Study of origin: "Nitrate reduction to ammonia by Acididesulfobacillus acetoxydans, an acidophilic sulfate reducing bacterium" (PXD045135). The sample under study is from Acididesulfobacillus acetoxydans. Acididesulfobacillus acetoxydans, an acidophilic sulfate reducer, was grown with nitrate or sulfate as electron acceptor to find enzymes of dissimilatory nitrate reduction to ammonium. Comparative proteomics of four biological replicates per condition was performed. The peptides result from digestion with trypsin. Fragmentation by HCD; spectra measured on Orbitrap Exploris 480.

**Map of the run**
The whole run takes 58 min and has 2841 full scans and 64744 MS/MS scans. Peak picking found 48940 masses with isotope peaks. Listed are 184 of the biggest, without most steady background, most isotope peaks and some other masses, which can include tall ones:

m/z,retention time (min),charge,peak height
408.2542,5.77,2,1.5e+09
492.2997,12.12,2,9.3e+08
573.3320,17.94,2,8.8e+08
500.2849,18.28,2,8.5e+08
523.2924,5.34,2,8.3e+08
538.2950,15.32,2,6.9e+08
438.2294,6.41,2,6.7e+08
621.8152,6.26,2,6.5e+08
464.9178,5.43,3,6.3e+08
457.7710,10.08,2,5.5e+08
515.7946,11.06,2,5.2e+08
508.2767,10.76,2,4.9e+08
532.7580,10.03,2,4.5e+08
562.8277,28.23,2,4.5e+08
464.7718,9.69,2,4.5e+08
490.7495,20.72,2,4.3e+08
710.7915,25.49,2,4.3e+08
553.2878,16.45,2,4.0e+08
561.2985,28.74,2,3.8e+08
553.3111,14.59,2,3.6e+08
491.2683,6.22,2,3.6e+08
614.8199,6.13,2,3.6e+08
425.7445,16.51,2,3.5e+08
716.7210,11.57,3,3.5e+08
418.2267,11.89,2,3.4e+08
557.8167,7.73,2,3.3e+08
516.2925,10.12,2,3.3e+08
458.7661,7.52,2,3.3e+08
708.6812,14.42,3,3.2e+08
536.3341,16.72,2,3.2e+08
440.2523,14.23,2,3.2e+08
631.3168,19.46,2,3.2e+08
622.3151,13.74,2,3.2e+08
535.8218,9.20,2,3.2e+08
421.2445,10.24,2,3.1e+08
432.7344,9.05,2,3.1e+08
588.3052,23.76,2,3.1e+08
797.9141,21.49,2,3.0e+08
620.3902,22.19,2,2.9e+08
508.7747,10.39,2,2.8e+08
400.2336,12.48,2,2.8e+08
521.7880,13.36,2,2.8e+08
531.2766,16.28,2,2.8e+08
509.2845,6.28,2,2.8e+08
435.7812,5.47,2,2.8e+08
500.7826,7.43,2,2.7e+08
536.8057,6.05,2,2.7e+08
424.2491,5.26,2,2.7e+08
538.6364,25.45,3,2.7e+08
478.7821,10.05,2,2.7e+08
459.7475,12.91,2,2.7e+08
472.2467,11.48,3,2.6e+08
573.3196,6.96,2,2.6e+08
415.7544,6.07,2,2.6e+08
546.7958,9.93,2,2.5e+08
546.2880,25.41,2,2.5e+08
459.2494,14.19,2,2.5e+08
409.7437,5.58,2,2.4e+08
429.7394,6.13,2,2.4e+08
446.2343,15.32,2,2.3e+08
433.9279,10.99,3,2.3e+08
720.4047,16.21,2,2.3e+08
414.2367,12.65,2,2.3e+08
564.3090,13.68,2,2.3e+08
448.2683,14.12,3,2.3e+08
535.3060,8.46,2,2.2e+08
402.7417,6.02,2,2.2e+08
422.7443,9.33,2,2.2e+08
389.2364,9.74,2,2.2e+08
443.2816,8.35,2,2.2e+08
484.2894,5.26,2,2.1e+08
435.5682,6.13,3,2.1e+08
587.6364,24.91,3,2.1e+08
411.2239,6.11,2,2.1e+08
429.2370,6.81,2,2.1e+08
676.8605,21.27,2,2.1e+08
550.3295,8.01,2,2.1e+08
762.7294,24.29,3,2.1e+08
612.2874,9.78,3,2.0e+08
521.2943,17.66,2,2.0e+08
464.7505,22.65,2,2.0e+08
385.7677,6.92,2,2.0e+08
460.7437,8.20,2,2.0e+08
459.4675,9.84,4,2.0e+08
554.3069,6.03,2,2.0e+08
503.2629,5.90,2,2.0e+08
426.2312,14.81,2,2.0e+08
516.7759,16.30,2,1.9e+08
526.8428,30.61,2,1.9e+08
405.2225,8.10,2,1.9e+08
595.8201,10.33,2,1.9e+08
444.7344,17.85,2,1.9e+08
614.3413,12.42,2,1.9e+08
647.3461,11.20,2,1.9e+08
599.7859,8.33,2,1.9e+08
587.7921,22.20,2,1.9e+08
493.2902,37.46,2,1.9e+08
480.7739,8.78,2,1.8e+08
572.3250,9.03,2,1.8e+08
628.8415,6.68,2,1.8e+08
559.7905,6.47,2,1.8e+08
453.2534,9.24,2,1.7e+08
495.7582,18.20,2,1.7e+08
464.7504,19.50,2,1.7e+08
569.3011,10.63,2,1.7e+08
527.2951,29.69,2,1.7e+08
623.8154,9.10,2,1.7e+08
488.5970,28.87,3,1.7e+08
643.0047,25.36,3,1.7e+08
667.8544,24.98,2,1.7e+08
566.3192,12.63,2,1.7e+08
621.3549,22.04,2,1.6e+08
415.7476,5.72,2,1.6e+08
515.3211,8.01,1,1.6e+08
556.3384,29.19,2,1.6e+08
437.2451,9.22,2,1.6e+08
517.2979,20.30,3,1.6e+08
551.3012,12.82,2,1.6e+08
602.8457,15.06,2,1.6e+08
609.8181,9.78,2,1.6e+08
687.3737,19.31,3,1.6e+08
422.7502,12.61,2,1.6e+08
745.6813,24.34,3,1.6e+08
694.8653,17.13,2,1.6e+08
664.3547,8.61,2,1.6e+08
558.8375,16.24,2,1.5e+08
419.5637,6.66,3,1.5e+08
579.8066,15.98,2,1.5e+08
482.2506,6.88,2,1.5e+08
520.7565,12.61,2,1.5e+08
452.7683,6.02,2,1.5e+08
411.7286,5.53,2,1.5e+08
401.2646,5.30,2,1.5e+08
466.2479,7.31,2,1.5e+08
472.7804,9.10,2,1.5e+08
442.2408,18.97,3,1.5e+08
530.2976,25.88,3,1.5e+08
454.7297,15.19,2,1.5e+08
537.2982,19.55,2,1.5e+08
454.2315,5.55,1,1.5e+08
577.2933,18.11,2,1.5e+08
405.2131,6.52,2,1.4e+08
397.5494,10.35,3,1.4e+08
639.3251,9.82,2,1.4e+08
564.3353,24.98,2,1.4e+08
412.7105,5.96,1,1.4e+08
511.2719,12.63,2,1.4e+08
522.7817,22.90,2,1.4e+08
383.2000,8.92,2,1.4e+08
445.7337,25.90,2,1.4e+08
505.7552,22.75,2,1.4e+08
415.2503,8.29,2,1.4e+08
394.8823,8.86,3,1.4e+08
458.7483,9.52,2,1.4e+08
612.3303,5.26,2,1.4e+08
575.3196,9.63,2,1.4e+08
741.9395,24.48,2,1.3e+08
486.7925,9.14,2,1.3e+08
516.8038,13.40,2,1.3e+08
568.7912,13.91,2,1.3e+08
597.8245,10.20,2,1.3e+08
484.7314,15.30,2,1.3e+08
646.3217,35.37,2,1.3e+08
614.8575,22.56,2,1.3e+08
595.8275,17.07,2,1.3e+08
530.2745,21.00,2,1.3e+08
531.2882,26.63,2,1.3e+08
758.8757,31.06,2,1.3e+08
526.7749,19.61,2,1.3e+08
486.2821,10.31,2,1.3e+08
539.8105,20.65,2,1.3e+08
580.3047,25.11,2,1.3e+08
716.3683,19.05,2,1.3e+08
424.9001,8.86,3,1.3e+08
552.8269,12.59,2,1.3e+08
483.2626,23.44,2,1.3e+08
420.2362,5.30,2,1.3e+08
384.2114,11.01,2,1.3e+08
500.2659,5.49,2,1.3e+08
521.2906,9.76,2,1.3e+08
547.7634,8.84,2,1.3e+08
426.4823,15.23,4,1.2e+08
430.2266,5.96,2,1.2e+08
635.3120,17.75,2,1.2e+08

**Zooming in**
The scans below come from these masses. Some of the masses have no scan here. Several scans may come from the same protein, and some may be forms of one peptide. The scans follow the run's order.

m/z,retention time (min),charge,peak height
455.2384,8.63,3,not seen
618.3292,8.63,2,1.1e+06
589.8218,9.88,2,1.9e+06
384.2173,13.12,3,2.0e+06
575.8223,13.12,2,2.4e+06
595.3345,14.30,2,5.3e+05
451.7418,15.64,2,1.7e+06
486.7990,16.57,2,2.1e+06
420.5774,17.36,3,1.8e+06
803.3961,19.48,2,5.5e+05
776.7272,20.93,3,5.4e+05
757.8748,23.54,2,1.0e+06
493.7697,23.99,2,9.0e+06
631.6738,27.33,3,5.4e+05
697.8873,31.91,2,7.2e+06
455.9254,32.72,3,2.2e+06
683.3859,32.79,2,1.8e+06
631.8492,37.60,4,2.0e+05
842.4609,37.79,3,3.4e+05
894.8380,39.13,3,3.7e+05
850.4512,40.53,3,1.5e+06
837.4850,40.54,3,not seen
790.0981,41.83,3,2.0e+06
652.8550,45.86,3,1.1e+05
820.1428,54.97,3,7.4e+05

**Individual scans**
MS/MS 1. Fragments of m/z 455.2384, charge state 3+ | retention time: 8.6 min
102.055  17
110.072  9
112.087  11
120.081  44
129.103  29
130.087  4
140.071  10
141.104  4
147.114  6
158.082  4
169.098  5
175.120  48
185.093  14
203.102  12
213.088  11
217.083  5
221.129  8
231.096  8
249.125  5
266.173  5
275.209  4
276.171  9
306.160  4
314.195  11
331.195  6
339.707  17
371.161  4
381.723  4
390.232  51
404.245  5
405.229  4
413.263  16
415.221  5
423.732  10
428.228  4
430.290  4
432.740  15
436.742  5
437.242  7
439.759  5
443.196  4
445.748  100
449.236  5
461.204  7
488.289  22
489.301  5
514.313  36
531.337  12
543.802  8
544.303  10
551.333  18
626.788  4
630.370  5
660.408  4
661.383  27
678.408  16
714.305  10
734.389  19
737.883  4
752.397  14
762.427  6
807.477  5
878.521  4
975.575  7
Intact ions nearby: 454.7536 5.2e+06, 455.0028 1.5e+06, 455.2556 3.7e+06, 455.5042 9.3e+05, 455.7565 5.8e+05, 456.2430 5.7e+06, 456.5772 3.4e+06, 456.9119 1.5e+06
Proposed peptides:
#1 MIHQM[+15.9949]GVPAHVK [weak]
Source protein: Stage 0 sporulation protein A homolog (DEACI_2527, A0A8S0Y3I4), if the peptide is right
Identified fragments:
  110.072 imm H
  129.103 y1-H2O
  130.087 y1-NH3
  147.114 y1
  276.171 y5²⁺
  449.236 parent-H2O³⁺
  551.333 y5
  714.305 b6

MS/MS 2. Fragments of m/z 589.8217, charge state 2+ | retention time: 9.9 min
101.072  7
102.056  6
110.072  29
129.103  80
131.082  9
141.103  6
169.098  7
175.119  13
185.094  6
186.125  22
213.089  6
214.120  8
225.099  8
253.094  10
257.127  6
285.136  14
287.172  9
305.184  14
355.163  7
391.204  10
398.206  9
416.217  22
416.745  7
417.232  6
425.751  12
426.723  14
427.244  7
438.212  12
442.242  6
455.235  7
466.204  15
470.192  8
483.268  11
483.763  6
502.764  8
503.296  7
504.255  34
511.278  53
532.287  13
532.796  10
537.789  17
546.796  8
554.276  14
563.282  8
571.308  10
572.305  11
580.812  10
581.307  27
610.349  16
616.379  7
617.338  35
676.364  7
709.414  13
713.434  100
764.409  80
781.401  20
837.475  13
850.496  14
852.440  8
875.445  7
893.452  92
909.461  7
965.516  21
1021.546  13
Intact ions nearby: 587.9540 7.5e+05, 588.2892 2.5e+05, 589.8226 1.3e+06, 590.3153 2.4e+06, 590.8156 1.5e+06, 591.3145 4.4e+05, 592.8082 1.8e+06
Proposed peptides:
#1 NVDHPLLQSR [very strong]
Source protein: DNA-directed DNA polymerase (DEACI_2081, A0A8S0WNM9)
Identified fragments:
  101.072 imm Q
  110.072 imm H
  175.119 y1
  186.125 a2
  214.120 b2
  416.745 y7-H2O²⁺
  417.232 y7-NH3²⁺
  425.751 y7²⁺
  438.212 a4
  466.204 b4
  483.268 y8²⁺
  502.764 b9²⁺
  503.296 y4
  532.796 y9²⁺
  580.812 parent-H2O²⁺
  581.307 parent-NH3²⁺
  616.379 y5
  713.434 y6
  850.496 y7
  965.516 y8

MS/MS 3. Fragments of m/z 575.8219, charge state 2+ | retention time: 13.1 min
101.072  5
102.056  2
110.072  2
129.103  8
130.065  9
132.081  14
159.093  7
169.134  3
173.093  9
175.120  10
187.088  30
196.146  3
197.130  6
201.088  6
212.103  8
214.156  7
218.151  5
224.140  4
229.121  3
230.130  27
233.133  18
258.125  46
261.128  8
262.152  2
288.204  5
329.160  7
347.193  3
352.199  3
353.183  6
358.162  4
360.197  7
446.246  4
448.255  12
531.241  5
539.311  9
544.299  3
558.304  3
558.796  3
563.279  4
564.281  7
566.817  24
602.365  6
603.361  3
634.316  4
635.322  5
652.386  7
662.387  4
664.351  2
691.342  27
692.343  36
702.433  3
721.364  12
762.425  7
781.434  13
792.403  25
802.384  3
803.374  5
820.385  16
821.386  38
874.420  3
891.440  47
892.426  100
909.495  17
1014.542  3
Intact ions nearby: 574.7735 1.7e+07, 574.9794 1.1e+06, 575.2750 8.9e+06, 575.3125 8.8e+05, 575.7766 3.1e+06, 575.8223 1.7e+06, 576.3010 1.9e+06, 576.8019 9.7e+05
Proposed peptides:
#1 QLQELNHLR [very strong]
Source protein: Acetyl-CoA carboxylase (DEACI_2480, A0A8S0WZ59)
Identified fragments:
  101.072 a1
  102.056 imm E
  110.072 imm H
  175.120 y1
  214.156 a2
  224.140 b2-H2O
  288.204 y2
  352.199 b3-H2O
  353.183 b3-NH3
  446.246 y7-H2O²⁺
  539.311 y4
  566.817 parent-H2O²⁺
  652.386 y5
  781.434 y6
  909.495 y7
Another precursor seems to contribute: AWAEGADSVSR, 2+, precursor 574.77. Ions: b2 258.125, y2 262.152, b3 329.160, y4 448.255, y5 563.279, y6 634.316, y7 691.342, y8 820.385

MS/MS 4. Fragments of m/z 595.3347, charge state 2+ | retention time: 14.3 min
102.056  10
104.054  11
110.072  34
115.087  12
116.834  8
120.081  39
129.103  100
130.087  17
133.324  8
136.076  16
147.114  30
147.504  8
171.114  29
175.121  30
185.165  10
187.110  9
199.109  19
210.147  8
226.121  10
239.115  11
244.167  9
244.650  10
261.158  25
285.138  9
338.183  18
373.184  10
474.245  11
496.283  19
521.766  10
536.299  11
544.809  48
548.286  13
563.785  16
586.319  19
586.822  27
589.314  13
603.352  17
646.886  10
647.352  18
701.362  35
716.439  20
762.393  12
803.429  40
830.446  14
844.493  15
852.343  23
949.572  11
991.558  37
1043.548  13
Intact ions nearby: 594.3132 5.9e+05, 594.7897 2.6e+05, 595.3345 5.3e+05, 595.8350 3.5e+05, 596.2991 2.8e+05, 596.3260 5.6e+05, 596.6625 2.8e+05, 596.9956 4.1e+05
Proposed peptides:
#1 TPFQIKDVNK [very strong]
Source protein: Carbon monoxide dehydrogenase (DEACI_0147, A0A8S0WVD8)
Identified fragments:
  120.081 imm F
  129.103 y1-H2O
  130.087 y1-NH3
  147.114 y1
  171.114 a2
  199.109 b2
  261.158 y2
  474.245 b4
  496.283 y8²⁺
  536.299 y9-NH3²⁺
  544.809 y9²⁺
  586.319 parent-H2O²⁺
  586.822 parent-NH3²⁺
  603.352 y5
  716.439 y6
  830.446 b7
  844.493 y7
  991.558 y8
  1043.548 b9

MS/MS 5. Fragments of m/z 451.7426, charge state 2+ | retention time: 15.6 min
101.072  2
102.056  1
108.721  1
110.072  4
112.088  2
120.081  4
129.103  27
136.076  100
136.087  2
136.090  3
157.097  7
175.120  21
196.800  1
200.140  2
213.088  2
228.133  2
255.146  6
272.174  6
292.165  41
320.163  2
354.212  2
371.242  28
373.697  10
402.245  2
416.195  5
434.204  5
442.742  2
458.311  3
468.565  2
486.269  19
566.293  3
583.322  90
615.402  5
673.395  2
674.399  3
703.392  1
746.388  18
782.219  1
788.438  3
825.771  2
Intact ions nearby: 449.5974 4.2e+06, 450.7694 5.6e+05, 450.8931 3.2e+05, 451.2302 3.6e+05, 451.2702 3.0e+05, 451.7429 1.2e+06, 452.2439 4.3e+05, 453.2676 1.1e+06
Proposed peptides:
#1 GVYPDVPR [very strong]
Source protein: Aspartokinase (DEACI_0976, A0A8S0X0D5)
Identified fragments:
  112.088 imm R-NH3
  129.103 a2
  136.076 imm Y
  157.097 b2
  175.120 y1
  213.088 PD internal
  255.146 y2-NH3
  272.174 y2
  292.165 y5²⁺
  320.163 b3
  354.212 y3-NH3
  371.242 y3
  373.697 y6²⁺
  486.269 y4
  566.293 y5-NH3
  583.322 y5
  746.388 y6

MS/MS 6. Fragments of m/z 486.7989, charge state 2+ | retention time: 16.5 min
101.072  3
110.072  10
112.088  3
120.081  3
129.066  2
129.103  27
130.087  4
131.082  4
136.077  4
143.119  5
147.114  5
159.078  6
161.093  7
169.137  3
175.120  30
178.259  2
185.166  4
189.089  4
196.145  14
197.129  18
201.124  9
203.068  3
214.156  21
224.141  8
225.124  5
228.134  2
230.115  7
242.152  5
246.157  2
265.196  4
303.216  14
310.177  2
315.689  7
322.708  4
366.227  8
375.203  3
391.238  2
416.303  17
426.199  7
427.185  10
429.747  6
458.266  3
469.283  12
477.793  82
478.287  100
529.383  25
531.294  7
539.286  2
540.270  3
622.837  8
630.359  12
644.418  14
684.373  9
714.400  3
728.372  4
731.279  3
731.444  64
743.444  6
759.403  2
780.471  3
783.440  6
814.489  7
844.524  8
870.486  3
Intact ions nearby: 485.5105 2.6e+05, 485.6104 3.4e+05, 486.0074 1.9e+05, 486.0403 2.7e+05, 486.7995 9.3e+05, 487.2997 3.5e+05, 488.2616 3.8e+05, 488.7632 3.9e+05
Proposed peptides:
#1 QLSDLIKR [very strong]
Source protein: Helix_turn_helix multiple antibiotic resistance protein (DEACI_2495, A0A8S0XBZ9)
Identified fragments:
  101.072 a1
  112.088 imm R-NH3
  175.120 y1
  201.124 LS internal
  203.068 SD internal
  214.156 a2
  224.141 b2-H2O
  225.124 b2-NH3
  242.152 b2
  265.196 y4²⁺
  303.216 y2
  322.708 y5²⁺
  366.227 y6²⁺
  416.303 y3
  426.199 b4-H2O
  427.185 b4-NH3
  477.793 parent-H2O²⁺
  478.287 parent-NH3²⁺
  529.383 y4
  539.286 b5-H2O
  540.270 b5-NH3
  644.418 y5
  731.444 y6
  780.471 b7-H2O
  844.524 y7
Another precursor seems to contribute: SAALVDIQR, 2+, precursor 486.78. Ions: b2 159.078, b3 230.115, y4 531.294, y5 630.359, y6 743.444

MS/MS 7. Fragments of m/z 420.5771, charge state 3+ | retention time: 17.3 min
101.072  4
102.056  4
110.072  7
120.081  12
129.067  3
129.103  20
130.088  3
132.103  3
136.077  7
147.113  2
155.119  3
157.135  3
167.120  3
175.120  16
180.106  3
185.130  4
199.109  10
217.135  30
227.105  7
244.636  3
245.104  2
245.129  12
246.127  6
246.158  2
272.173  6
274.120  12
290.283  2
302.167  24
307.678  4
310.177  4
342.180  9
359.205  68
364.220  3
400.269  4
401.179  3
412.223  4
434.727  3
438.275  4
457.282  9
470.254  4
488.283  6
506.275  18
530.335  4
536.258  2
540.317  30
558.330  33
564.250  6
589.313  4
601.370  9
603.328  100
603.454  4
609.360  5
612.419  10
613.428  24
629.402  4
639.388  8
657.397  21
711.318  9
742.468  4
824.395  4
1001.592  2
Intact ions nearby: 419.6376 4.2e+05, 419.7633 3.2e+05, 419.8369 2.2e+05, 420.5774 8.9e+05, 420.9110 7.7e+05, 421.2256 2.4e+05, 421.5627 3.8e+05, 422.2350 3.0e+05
Proposed peptides:
#1 KSLGATVPFPSR [very strong]
Source protein: 3-hydroxyacyl-CoA dehydrogenase type-2 (DEACI_1945, A0A8S0WY48)
Identified fragments:
  101.072 GA-CO internal
  120.081 imm F
  129.067 GA internal
  175.120 y1
  180.106 y3²⁺
  199.109 b2-NH3
  244.636 y4-H2O²⁺
  245.129 y2-NH3
  302.167 y5²⁺
  342.180 y3-NH3
  359.205 y3
  457.282 b5
  506.275 y4
  530.335 a6
  540.317 b6-H2O
  558.330 b6
  603.328 y5
  629.402 a7
  639.388 b7-H2O
  657.397 b7
Another precursor seems to contribute: DREYFLKYK, 3+, precursor 421.22. Ions: y1 147.113, y2 310.177, b3 401.179, y3 438.275, b5 711.318, b6 824.395

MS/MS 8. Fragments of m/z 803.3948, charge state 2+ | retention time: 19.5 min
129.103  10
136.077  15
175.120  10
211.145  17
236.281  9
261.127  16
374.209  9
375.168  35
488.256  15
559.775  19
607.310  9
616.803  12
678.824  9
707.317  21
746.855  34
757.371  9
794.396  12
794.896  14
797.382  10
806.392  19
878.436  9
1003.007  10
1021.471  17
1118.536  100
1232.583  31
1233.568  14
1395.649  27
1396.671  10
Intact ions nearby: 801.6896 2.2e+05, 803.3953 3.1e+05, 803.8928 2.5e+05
Proposed peptides:
#1 IPYNPSQVNAMSER [very strong]
Source protein: Carbon monoxide dehydrogenase (DEACI_0147, A0A8S0WVD8)
Identified fragments:
  136.077 imm Y
  175.120 y1
  211.145 b2
  261.127 PY internal
  374.209 b3
  375.168 PYN internal
  488.256 b4
  559.775 y10²⁺
  616.803 y11²⁺
  707.317 y6
  746.855 y13²⁺
  794.396 parent-H2O²⁺
  794.896 parent-NH3²⁺
  806.392 y7
  1021.471 y9
  1118.536 y10
  1232.583 y11
  1395.649 y12

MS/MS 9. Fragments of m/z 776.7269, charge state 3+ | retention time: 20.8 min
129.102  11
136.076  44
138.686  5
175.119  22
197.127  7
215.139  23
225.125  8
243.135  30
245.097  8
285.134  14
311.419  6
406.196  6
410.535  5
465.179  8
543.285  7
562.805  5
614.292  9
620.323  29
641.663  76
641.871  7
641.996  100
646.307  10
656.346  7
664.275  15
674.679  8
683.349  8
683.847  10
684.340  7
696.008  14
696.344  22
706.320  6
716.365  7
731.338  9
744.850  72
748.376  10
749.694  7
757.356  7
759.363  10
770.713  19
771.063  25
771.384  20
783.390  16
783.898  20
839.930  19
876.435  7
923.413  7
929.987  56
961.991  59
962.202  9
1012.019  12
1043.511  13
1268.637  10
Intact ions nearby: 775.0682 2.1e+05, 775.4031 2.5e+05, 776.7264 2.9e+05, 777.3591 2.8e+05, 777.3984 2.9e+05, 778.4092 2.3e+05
Proposed peptides:
#1 ELYPM[+15.9949]IAEKYETTPSRVER [strong]
Source protein: Stage 0 sporulation protein A homolog (DEACI_2527, A0A8S0Y3I4)
Identified fragments:
  136.076 imm Y
  175.119 y1
  215.139 a2
  225.125 b2-H2O
  243.135 b2
  406.196 b3
  683.349 y11²⁺
  683.847 y11²⁺ M+1
  696.008 y17³⁺
  696.344 y17³⁺ M+1
  770.713 parent-H2O³⁺
  783.390 y13²⁺
  783.898 y13²⁺ M+1
  839.930 y14²⁺
  929.987 y16-CH4SO²⁺
  961.991 y16²⁺
  1043.511 y17²⁺

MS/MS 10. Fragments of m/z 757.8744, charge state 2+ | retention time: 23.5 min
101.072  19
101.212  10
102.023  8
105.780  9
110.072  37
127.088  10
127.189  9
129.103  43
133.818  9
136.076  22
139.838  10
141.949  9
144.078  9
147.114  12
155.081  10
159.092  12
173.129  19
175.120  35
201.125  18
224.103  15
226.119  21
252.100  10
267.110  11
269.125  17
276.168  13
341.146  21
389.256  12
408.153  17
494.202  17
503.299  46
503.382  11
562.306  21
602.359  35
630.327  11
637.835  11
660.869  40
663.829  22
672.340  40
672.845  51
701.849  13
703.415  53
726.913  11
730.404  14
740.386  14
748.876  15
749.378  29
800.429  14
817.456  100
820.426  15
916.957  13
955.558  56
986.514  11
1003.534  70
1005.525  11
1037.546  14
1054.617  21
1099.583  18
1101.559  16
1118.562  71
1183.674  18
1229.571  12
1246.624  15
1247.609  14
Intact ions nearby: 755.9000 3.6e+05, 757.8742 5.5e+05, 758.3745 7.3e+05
Proposed peptides:
#1 NGPQDWNTVNLTR [very strong]
Source protein: Carbon monoxide dehydrogenase (DEACI_0147, A0A8S0WVD8)
Identified fragments:
  101.072 imm Q
  127.088 GP-CO internal
  144.078 a2
  155.081 GP internal
  159.092 imm W
  173.129 TV-CO internal
  175.120 y1
  201.125 TV internal
  226.119 PQ internal
  252.100 b3-NH3
  269.125 b3
  276.168 y2
  341.146 PQD internal
  389.256 y3
  494.202 b5-H2O
  503.299 y4
  602.359 y5
  663.829 y11-NH3²⁺
  672.340 y11²⁺
  672.845 y11²⁺ M+1
  703.415 y6
  748.876 parent-H2O²⁺
  800.429 y7-NH3
  817.456 y7
  986.514 y8-NH3
  1003.534 y8
  1118.562 y9
  1246.624 y10

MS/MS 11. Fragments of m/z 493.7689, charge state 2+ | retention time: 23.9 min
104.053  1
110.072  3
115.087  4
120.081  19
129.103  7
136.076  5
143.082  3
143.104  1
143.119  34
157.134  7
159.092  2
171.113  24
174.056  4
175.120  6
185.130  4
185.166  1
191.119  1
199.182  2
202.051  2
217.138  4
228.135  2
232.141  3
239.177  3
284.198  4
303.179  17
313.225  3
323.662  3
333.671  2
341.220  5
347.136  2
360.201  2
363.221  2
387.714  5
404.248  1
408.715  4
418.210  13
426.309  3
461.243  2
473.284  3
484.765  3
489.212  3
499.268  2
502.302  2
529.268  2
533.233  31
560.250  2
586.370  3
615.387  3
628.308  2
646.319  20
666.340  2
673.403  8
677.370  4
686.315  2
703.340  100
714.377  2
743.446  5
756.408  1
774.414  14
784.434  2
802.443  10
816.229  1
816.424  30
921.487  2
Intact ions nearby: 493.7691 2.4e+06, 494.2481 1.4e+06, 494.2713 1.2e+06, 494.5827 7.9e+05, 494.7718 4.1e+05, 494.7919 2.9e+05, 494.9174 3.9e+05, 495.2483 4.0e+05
Proposed peptides:
#1 GLLGLDDAGR [very strong]
Source protein: 4Fe-4S ferredoxin-type iron-sulfur binding domain profile (DEACI_2822, A0A8S0W990)
Identified fragments:
  143.119 a2
  171.113 b2
  175.120 y1
  232.141 y2
  284.198 b3
  303.179 y3
  313.225 a4
  323.662 y6²⁺
  341.220 b4
  408.715 y8²⁺
  418.210 y4
  484.765 parent-H2O²⁺
  533.233 y5
  628.308 y6-H2O
  646.319 y6
  686.315 y7-NH3
  703.340 y7
  816.424 y8
Another precursor seems to contribute: ALESLLQGR, 2+, precursor 493.79. Ions: b2 185.130, y3 360.201, y4 473.284, y5 586.370, y6 673.403, y7 802.443

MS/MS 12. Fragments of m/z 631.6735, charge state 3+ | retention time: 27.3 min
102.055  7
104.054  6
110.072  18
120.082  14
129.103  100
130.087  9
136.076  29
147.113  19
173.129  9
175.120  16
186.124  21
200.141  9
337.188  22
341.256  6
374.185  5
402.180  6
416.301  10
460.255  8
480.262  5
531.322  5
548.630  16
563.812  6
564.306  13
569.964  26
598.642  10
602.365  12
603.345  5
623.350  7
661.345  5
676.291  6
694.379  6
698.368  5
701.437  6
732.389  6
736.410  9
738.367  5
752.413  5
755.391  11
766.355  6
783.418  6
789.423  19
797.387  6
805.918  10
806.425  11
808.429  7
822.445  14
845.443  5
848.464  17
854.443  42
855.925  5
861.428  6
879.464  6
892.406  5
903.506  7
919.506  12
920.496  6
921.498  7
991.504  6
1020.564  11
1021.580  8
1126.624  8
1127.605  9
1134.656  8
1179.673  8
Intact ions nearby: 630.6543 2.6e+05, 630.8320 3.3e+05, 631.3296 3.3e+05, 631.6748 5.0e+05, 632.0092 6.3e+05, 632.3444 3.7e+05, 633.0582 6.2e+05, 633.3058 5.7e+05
Proposed peptides:
#1 GKPTNSEFIAM[+15.9949]VADKLR [very strong]
Source protein: Stage 0 sporulation protein A homolog (DEACI_2527, A0A8S0Y3I4)
Identified fragments:
  102.055 imm E
  104.054 imm M
  120.082 imm F
  175.120 y1
  186.124 b2
  200.141 y3-NH3²⁺
  416.301 y3
  460.255 y8²⁺
  480.262 b5-H2O
  531.322 y4
  569.964 y15³⁺
  602.365 y5
  698.368 y12²⁺
  701.437 y6
  755.391 y13²⁺
  805.918 y14²⁺
  806.425 y14²⁺ M+1
  822.445 y15-CH4SO²⁺
  845.443 y15-H2O²⁺
  848.464 y7
  854.443 y15²⁺
  919.506 y8
  1179.673 y10

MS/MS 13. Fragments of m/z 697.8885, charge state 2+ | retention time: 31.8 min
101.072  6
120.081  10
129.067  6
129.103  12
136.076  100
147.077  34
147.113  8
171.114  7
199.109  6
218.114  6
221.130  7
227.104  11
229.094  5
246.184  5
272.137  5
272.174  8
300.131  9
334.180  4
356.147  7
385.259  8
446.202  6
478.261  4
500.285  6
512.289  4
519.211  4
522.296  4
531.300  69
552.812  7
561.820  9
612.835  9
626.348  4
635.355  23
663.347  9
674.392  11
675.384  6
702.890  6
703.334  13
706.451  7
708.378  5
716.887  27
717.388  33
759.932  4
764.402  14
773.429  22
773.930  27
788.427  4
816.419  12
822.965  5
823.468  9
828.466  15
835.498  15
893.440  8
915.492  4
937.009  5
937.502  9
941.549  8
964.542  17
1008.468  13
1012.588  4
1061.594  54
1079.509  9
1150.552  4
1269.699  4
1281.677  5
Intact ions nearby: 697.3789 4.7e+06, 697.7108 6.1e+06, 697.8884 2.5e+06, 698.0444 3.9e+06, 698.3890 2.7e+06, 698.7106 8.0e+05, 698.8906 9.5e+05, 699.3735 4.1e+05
Proposed peptides:
#1 LGYPEEYALLVK [very strong]
Source protein: 3-hydroxyacyl-CoA dehydrogenase type-2 (DEACI_1945, A0A8S0WY48)
Identified fragments:
  129.103 y1-H2O
  136.076 imm Y
  147.113 y1
  171.114 b2
  246.184 y2
  334.180 b3
  356.147 PEE internal
  519.211 YPEE internal
  522.296 y9-H2O²⁺
  531.300 y9²⁺
  612.835 y10²⁺
  703.334 PEEYAL internal
  706.451 y6
  835.498 y7
  964.542 y8
  1061.594 y9
  1281.677 y11

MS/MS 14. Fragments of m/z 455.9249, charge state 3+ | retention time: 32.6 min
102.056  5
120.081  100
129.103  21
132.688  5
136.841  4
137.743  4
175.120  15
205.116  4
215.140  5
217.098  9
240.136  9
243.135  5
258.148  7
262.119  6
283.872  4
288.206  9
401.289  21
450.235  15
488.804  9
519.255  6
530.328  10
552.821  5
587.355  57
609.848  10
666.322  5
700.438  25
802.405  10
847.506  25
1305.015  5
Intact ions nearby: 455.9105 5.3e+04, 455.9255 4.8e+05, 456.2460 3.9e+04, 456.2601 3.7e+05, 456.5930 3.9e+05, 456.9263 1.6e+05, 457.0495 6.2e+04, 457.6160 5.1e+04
Proposed peptides:
#1 FNEKFLGELLR [very strong]
Source protein: Helix_turn_helix multiple antibiotic resistance protein (DEACI_2495, A0A8S0XBZ9)
Identified fragments:
  102.056 imm E
  120.081 imm F
  175.120 y1
  215.140 EL-CO internal
  240.136 EK-H2O internal
  243.135 EL internal
  258.148 EK internal
  262.119 b2
  288.206 y2
  401.289 y3
  519.255 b4
  530.328 y4
  552.821 y9²⁺
  587.355 y5
  609.848 y10²⁺
  666.322 b5
  700.438 y6
  847.506 y7

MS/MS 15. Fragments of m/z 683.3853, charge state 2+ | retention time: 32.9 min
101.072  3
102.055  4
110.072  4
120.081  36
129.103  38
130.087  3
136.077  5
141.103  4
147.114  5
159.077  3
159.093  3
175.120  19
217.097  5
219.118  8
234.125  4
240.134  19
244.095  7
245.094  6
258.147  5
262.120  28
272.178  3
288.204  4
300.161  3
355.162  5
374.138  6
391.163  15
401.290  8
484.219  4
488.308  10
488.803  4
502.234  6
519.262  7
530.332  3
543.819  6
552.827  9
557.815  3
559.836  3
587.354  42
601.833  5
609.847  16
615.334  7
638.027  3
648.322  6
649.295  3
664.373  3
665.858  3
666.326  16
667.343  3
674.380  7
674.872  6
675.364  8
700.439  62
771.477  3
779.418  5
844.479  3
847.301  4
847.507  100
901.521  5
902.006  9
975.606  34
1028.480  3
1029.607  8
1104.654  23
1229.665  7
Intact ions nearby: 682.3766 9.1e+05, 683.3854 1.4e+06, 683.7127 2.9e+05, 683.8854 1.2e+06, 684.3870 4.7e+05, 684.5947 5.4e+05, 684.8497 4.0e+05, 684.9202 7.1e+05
Same neutral mass as scan 14, in a different charge state and at about the same time. Shared peaks include scan 14's y2, y3, y4, y5, y6, y7, y9²⁺ and y10²⁺.
Proposed peptides:
#1 FNEKFLGELLR [very strong]
Source protein: Helix_turn_helix multiple antibiotic resistance protein (DEACI_2495, A0A8S0XBZ9)
Identified fragments:
  102.055 imm E
  120.081 imm F
  175.120 y1
  234.125 a2
  240.134 EK-H2O internal
  244.095 NE internal
  245.094 b2-NH3
  258.147 EK internal
  262.120 b2
  288.204 y2
  374.138 b3-NH3
  391.163 b3
  401.290 y3
  488.308 y8²⁺
  502.234 b4-NH3
  519.262 b4
  530.332 y4
  543.819 y9-H2O²⁺
  552.827 y9²⁺
  587.354 y5
  609.847 y10²⁺
  648.322 b5-H2O
  649.295 b5-NH3
  666.326 b5
  674.380 parent-H2O²⁺
  674.872 parent-NH3²⁺
  700.439 y6
  779.418 b6
  847.507 y7
  975.606 y8
  1104.654 y9

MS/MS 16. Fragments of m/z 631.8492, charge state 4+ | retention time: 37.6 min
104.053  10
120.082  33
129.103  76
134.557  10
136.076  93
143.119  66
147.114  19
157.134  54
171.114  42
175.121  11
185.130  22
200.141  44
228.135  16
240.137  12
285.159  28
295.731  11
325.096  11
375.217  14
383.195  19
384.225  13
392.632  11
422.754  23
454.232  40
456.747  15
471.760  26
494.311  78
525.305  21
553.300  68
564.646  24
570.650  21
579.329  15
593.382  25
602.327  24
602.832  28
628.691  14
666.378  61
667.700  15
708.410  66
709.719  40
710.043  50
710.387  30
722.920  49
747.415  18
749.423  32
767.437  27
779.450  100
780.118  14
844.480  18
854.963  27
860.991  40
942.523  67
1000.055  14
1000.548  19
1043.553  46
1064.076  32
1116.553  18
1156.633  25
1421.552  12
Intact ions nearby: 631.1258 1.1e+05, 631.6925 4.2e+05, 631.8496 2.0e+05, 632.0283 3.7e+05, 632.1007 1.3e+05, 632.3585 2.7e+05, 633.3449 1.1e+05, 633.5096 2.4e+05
Proposed peptides:
#1 AVNLGADYYILKPFDLETLGRR [very strong]
Source protein: Stage 0 sporulation protein A homolog (DEACI_2527, A0A8S0Y3I4)
Identified fragments:
  120.082 imm F
  136.076 imm Y
  143.119 a2
  171.114 b2
  175.121 y1
  200.141 NL-CO internal
  228.135 NL internal
  285.159 b3
  384.225 VNLG internal
  422.754 y7²⁺
  471.760 y8-NH3²⁺
  602.327 y10²⁺
  602.832 y10²⁺ M+1
  628.691 y15³⁺
  666.378 y11²⁺
  709.719 y18³⁺
  722.920 y12²⁺
  747.415 y19³⁺
  779.450 y13²⁺
  860.991 y14²⁺
  942.523 y15²⁺
  1000.055 y16²⁺
  1000.548 y16²⁺ M+1
  1064.076 y18²⁺
Another precursor seems to contribute: ALPGVEAVLTYADVPHLK, 3+, precursor 631.69. Ions: y1 147.114, b2 185.130, y4 494.311, y5 593.382, y6 708.410, y9 1043.553

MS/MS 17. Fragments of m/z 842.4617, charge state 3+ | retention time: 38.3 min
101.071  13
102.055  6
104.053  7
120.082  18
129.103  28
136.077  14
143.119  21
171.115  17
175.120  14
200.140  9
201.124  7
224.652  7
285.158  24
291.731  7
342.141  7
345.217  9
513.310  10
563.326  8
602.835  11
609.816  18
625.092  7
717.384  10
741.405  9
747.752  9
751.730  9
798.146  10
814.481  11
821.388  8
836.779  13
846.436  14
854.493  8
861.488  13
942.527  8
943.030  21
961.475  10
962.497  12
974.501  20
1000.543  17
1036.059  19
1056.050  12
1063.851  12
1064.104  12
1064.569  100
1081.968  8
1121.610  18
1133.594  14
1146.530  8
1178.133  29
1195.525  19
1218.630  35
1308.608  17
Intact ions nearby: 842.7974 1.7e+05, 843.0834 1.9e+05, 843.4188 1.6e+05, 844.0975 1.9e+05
Proposed peptides: unknown

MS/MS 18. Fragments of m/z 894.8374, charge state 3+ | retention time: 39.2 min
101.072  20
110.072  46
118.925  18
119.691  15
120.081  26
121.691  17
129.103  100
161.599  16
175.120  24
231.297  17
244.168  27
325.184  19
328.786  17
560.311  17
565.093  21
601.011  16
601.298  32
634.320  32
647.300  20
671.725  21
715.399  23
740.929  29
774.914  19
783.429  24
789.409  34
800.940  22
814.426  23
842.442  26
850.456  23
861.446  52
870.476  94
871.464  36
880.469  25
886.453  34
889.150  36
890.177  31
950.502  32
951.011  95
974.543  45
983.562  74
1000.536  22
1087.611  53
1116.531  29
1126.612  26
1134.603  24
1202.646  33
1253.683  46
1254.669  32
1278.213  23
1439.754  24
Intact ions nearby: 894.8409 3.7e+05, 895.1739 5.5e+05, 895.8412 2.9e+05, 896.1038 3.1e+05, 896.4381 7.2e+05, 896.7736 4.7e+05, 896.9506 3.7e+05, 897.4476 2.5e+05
Proposed peptides:
#1 KLNYDQVIIDKVGNVIGVIGNGPEK [strong]
Source protein: Peptidase M20 (DEACI_2438, A0A8S0X5M1)
Identified fragments:
  101.072 imm Q
  129.103 y1-H2O
  601.298 y6
  634.320 b5
  715.399 b12²⁺
  740.929 y15²⁺
  800.940 b14²⁺
  850.456 b15²⁺
  861.446 b7
  870.476 y9
  889.150 parent-NH3³⁺
  974.543 b8
  983.562 y10
  1087.611 b9
  1202.646 b10
  1253.683 y13

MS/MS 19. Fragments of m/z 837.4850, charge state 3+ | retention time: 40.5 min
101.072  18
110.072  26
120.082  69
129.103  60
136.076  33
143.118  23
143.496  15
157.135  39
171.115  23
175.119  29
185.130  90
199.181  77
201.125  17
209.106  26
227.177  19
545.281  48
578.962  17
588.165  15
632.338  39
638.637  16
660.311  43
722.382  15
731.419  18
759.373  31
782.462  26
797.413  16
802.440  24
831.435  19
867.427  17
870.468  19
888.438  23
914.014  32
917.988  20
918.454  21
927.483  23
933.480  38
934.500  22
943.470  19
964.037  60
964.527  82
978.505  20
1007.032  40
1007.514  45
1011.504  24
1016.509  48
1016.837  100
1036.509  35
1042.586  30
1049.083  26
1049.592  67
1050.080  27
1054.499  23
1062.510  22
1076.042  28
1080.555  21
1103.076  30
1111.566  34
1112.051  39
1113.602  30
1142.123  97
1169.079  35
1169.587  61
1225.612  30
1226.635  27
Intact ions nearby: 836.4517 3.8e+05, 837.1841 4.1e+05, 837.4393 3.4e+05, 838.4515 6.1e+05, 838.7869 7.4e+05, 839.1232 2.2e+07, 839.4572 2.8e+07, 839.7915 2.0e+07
Proposed peptides: not identified

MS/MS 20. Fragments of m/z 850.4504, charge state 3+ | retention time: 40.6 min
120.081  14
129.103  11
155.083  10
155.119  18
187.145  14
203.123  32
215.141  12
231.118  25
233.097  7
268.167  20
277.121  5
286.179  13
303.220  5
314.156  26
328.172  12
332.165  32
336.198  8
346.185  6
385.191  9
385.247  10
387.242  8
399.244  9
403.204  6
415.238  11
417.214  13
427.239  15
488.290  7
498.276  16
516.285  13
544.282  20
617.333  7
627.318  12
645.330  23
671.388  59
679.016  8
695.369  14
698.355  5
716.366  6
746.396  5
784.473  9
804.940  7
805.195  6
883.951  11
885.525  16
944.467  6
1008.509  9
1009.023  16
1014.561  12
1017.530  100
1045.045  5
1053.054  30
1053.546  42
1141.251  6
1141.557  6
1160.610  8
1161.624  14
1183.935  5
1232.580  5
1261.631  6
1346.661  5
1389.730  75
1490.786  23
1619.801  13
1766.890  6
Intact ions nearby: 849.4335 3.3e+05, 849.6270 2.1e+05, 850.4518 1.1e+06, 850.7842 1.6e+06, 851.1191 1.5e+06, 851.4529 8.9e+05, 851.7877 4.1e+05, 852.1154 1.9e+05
Proposed peptides:
#1 VMTIAPGLFETPMFETLPEAARK [very strong]
Source protein: 3-hydroxyacyl-CoA dehydrogenase type-2 (DEACI_1945, A0A8S0WY48)
Identified fragments:
  120.081 imm F
  129.103 y1-H2O
  155.083 PG internal
  187.145 TI-CO internal
  203.123 a2
  215.141 TI internal
  231.118 b2
  233.097 MT internal
  268.167 PGL internal
  277.121 FE internal
  286.179 TIA internal
  303.220 y2
  314.156 b3-H2O
  328.172 MTI-H2O internal
  332.165 b3
  336.198 y6²⁺
  346.185 MTI internal
  415.238 PGLF internal
  427.239 b4-H2O
  488.290 a5
  498.276 b5-H2O
  516.285 b5
  544.282 PGLFE internal
  645.330 PGLFET internal
  671.388 y6
  695.369 y12²⁺
  784.473 y7
  883.951 y15²⁺
  885.525 y8
  1009.023 y18-NH3²⁺
  1014.561 y9
  1017.530 y18²⁺
  1053.054 y19²⁺
  1160.610 b11
  1161.624 y10
  1389.730 y12
  1490.786 y13
  1619.801 y14
  1766.890 y15

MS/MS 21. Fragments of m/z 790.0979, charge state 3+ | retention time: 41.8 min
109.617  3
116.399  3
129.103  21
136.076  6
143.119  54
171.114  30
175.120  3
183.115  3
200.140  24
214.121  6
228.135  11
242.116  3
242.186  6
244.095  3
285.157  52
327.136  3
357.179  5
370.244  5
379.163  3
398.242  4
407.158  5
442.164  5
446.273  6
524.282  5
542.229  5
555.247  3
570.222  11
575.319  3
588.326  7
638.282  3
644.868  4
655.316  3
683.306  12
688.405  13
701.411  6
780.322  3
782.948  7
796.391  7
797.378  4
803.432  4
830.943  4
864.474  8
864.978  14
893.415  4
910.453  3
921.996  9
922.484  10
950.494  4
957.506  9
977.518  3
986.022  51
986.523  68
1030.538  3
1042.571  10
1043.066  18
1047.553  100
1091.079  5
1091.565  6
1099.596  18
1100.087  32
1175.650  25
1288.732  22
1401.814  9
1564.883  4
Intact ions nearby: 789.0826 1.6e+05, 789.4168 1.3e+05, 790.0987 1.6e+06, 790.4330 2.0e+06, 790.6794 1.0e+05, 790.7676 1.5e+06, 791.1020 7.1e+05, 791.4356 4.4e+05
Relative to scan 16, this peptide measures about 156.10 Da lighter. The peaks in common include that scan's b2, b3 and y1. Moved by the same mass, divided by the ion's charge: scan 16's y10²⁺ to 524.282 (y9²⁺ here), y11²⁺ to 588.326 (y10²⁺ here), y12²⁺ to 644.868 (y11²⁺ here), y13²⁺ to 701.411 (y12²⁺ here), y14²⁺ to 782.948 (y13²⁺ here).
Proposed peptides:
#1 AVNLGADYYILKPFDLETLGR [very strong]
Source protein: Stage 0 sporulation protein A homolog (DEACI_2527, A0A8S0Y3I4)
Identified fragments:
  136.076 imm Y
  143.119 a2
  171.114 b2
  175.120 y1
  200.140 NL-CO internal
  214.121 VN internal
  228.135 NL internal
  242.186 LK internal
  244.095 GAD internal
  285.157 b3
  327.136 YY internal
  357.179 LGAD internal
  370.244 a4
  398.242 b4
  407.158 GADY internal
  442.164 DYY internal
  446.273 y4
  524.282 y9²⁺
  555.247 DYYI internal
  575.319 y5
  588.326 y10²⁺
  644.868 y11²⁺
  688.405 y6
  701.411 y12²⁺
  782.948 y13²⁺
  803.432 y7
  864.474 y14²⁺
  864.978 y14²⁺ M+1
  921.996 y15²⁺
  950.494 y8
  957.506 y16²⁺
  977.518 y17-NH3²⁺
  986.022 y17²⁺
  986.523 y17²⁺ M+1
  1030.538 y9-NH3
  1042.571 y18²⁺
  1043.066 y18²⁺ M+1
  1047.553 y9
  1091.079 y19-NH3²⁺
  1099.596 y19²⁺
  1175.650 y10
  1288.732 y11
  1401.814 y12
  1564.883 y13

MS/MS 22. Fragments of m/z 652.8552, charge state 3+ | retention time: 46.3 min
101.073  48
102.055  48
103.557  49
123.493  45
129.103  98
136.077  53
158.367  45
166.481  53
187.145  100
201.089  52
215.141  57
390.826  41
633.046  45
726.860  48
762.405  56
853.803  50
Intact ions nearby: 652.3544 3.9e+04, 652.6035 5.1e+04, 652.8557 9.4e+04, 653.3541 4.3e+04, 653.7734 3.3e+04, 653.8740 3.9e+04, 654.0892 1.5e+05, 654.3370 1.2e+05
Proposed peptides: unidentified

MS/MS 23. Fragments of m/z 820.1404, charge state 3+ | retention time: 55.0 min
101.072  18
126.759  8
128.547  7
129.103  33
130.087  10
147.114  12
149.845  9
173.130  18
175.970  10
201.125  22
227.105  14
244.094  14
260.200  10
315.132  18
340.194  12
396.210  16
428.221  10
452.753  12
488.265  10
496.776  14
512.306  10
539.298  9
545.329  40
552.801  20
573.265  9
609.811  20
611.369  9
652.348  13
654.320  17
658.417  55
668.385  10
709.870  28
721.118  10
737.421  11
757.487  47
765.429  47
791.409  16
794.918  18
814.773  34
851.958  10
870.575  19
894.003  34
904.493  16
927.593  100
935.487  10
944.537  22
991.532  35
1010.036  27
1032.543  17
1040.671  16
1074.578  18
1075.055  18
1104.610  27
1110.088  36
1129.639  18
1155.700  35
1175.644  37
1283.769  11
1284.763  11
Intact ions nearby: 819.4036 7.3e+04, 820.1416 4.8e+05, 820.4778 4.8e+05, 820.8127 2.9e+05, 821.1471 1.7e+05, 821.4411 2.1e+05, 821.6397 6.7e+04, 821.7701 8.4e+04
Proposed peptides:
#1 LSPDRPVPEIAQDLGLVLGDILK [very strong]
Source protein: Helix_turn_helix multiple antibiotic resistance protein (DEACI_2495, A0A8S0XBZ9)
Identified fragments:
  101.072 imm Q
  129.103 y1-H2O
  130.087 y1-NH3
  147.114 y1
  173.130 a2
  201.125 b2
  227.105 PE internal
  244.094 QD internal
  260.200 y2
  315.132 AQD internal
  545.329 y5
  552.801 b10²⁺
  652.348 b12²⁺
  658.417 y6
  709.870 b13²⁺
  757.487 y7
  765.429 b7
  794.918 b15²⁺
  870.575 y8
  927.593 y9
  991.532 b9
  1040.671 y10
  1104.610 b10
  1129.639 y21²⁺
  1155.700 y11
  1175.644 b11
  1283.769 y12
  1284.763 y12 M+1

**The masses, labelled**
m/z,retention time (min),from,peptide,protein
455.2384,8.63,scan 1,MIHQM[+15.9949]GVPAHVK (only a guess),"Stage 0 sporulation protein A homolog (A0A8S0Y3I4), if the peptide is right"
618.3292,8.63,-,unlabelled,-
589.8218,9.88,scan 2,NVDHPLLQSR,DNA-directed DNA polymerase (A0A8S0WNM9)
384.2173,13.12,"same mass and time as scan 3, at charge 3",QLQELNHLR,Acetyl-CoA carboxylase (A0A8S0WZ59)
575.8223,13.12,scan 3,QLQELNHLR,Acetyl-CoA carboxylase (A0A8S0WZ59)
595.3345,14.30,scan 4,TPFQIKDVNK,Carbon monoxide dehydrogenase (A0A8S0WVD8)
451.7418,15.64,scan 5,GVYPDVPR,Aspartokinase (A0A8S0X0D5)
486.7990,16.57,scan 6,QLSDLIKR,Helix_turn_helix multiple antibiotic resistance protein (A0A8S0XBZ9)
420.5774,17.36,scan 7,KSLGATVPFPSR,3-hydroxyacyl-CoA dehydrogenase type-2 (A0A8S0WY48)
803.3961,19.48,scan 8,IPYNPSQVNAMSER,Carbon monoxide dehydrogenase (A0A8S0WVD8)
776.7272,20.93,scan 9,ELYPM[+15.9949]IAEKYETTPSRVER,Stage 0 sporulation protein A homolog (A0A8S0Y3I4)
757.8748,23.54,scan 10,NGPQDWNTVNLTR,Carbon monoxide dehydrogenase (A0A8S0WVD8)
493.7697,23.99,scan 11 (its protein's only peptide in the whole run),GLLGLDDAGR,4Fe-4S ferredoxin-type iron-sulfur binding domain profile (A0A8S0W990) (rests on one peptide)
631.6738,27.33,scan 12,GKPTNSEFIAM[+15.9949]VADKLR,Stage 0 sporulation protein A homolog (A0A8S0Y3I4)
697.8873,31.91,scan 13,LGYPEEYALLVK,3-hydroxyacyl-CoA dehydrogenase type-2 (A0A8S0WY48)
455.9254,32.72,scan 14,FNEKFLGELLR,Helix_turn_helix multiple antibiotic resistance protein (A0A8S0XBZ9)
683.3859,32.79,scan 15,FNEKFLGELLR,Helix_turn_helix multiple antibiotic resistance protein (A0A8S0XBZ9)
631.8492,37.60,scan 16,AVNLGADYYILKPFDLETLGRR,Stage 0 sporulation protein A homolog (A0A8S0Y3I4)
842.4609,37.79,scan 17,unlabelled,-
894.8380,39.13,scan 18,KLNYDQVIIDKVGNVIGVIGNGPEK,Peptidase M20 (A0A8S0X5M1)
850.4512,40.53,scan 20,VMTIAPGLFETPMFETLPEAARK,3-hydroxyacyl-CoA dehydrogenase type-2 (A0A8S0WY48)
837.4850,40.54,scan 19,unlabelled,-
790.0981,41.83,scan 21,AVNLGADYYILKPFDLETLGR,Stage 0 sporulation protein A homolog (A0A8S0Y3I4)
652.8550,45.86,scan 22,unlabelled,-
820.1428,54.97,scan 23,LSPDRPVPEIAQDLGLVLGDILK,Helix_turn_helix multiple antibiotic resistance protein (A0A8S0XBZ9)

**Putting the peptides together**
- Scans 4, 8 and 10: 3 peptides of Carbon monoxide dehydrogenase (DEACI_0147, A0A8S0WVD8). These scans cover residues 118-127, 378-391 and 461-473 of its 637 residues.
- Scans 6, 14, 15 and 23: 3 peptides of Helix_turn_helix multiple antibiotic resistance protein (DEACI_2495, A0A8S0XBZ9). These scans cover residues 13-35, 130-140 and 156-163 of its 179 residues.
- Scans 7, 13 and 20: 3 peptides of 3-hydroxyacyl-CoA dehydrogenase type-2 (DEACI_1945, A0A8S0WY48). These scans cover residues 186-231 of its 255 residues.
- Scans 9, 12, 16 and 21: 4 peptides of Stage 0 sporulation protein A homolog (DEACI_2527, A0A8S0Y3I4). These scans cover residues 95-116, 203-221 and 252-268 of its 274 residues. Scan 1 may belong here too.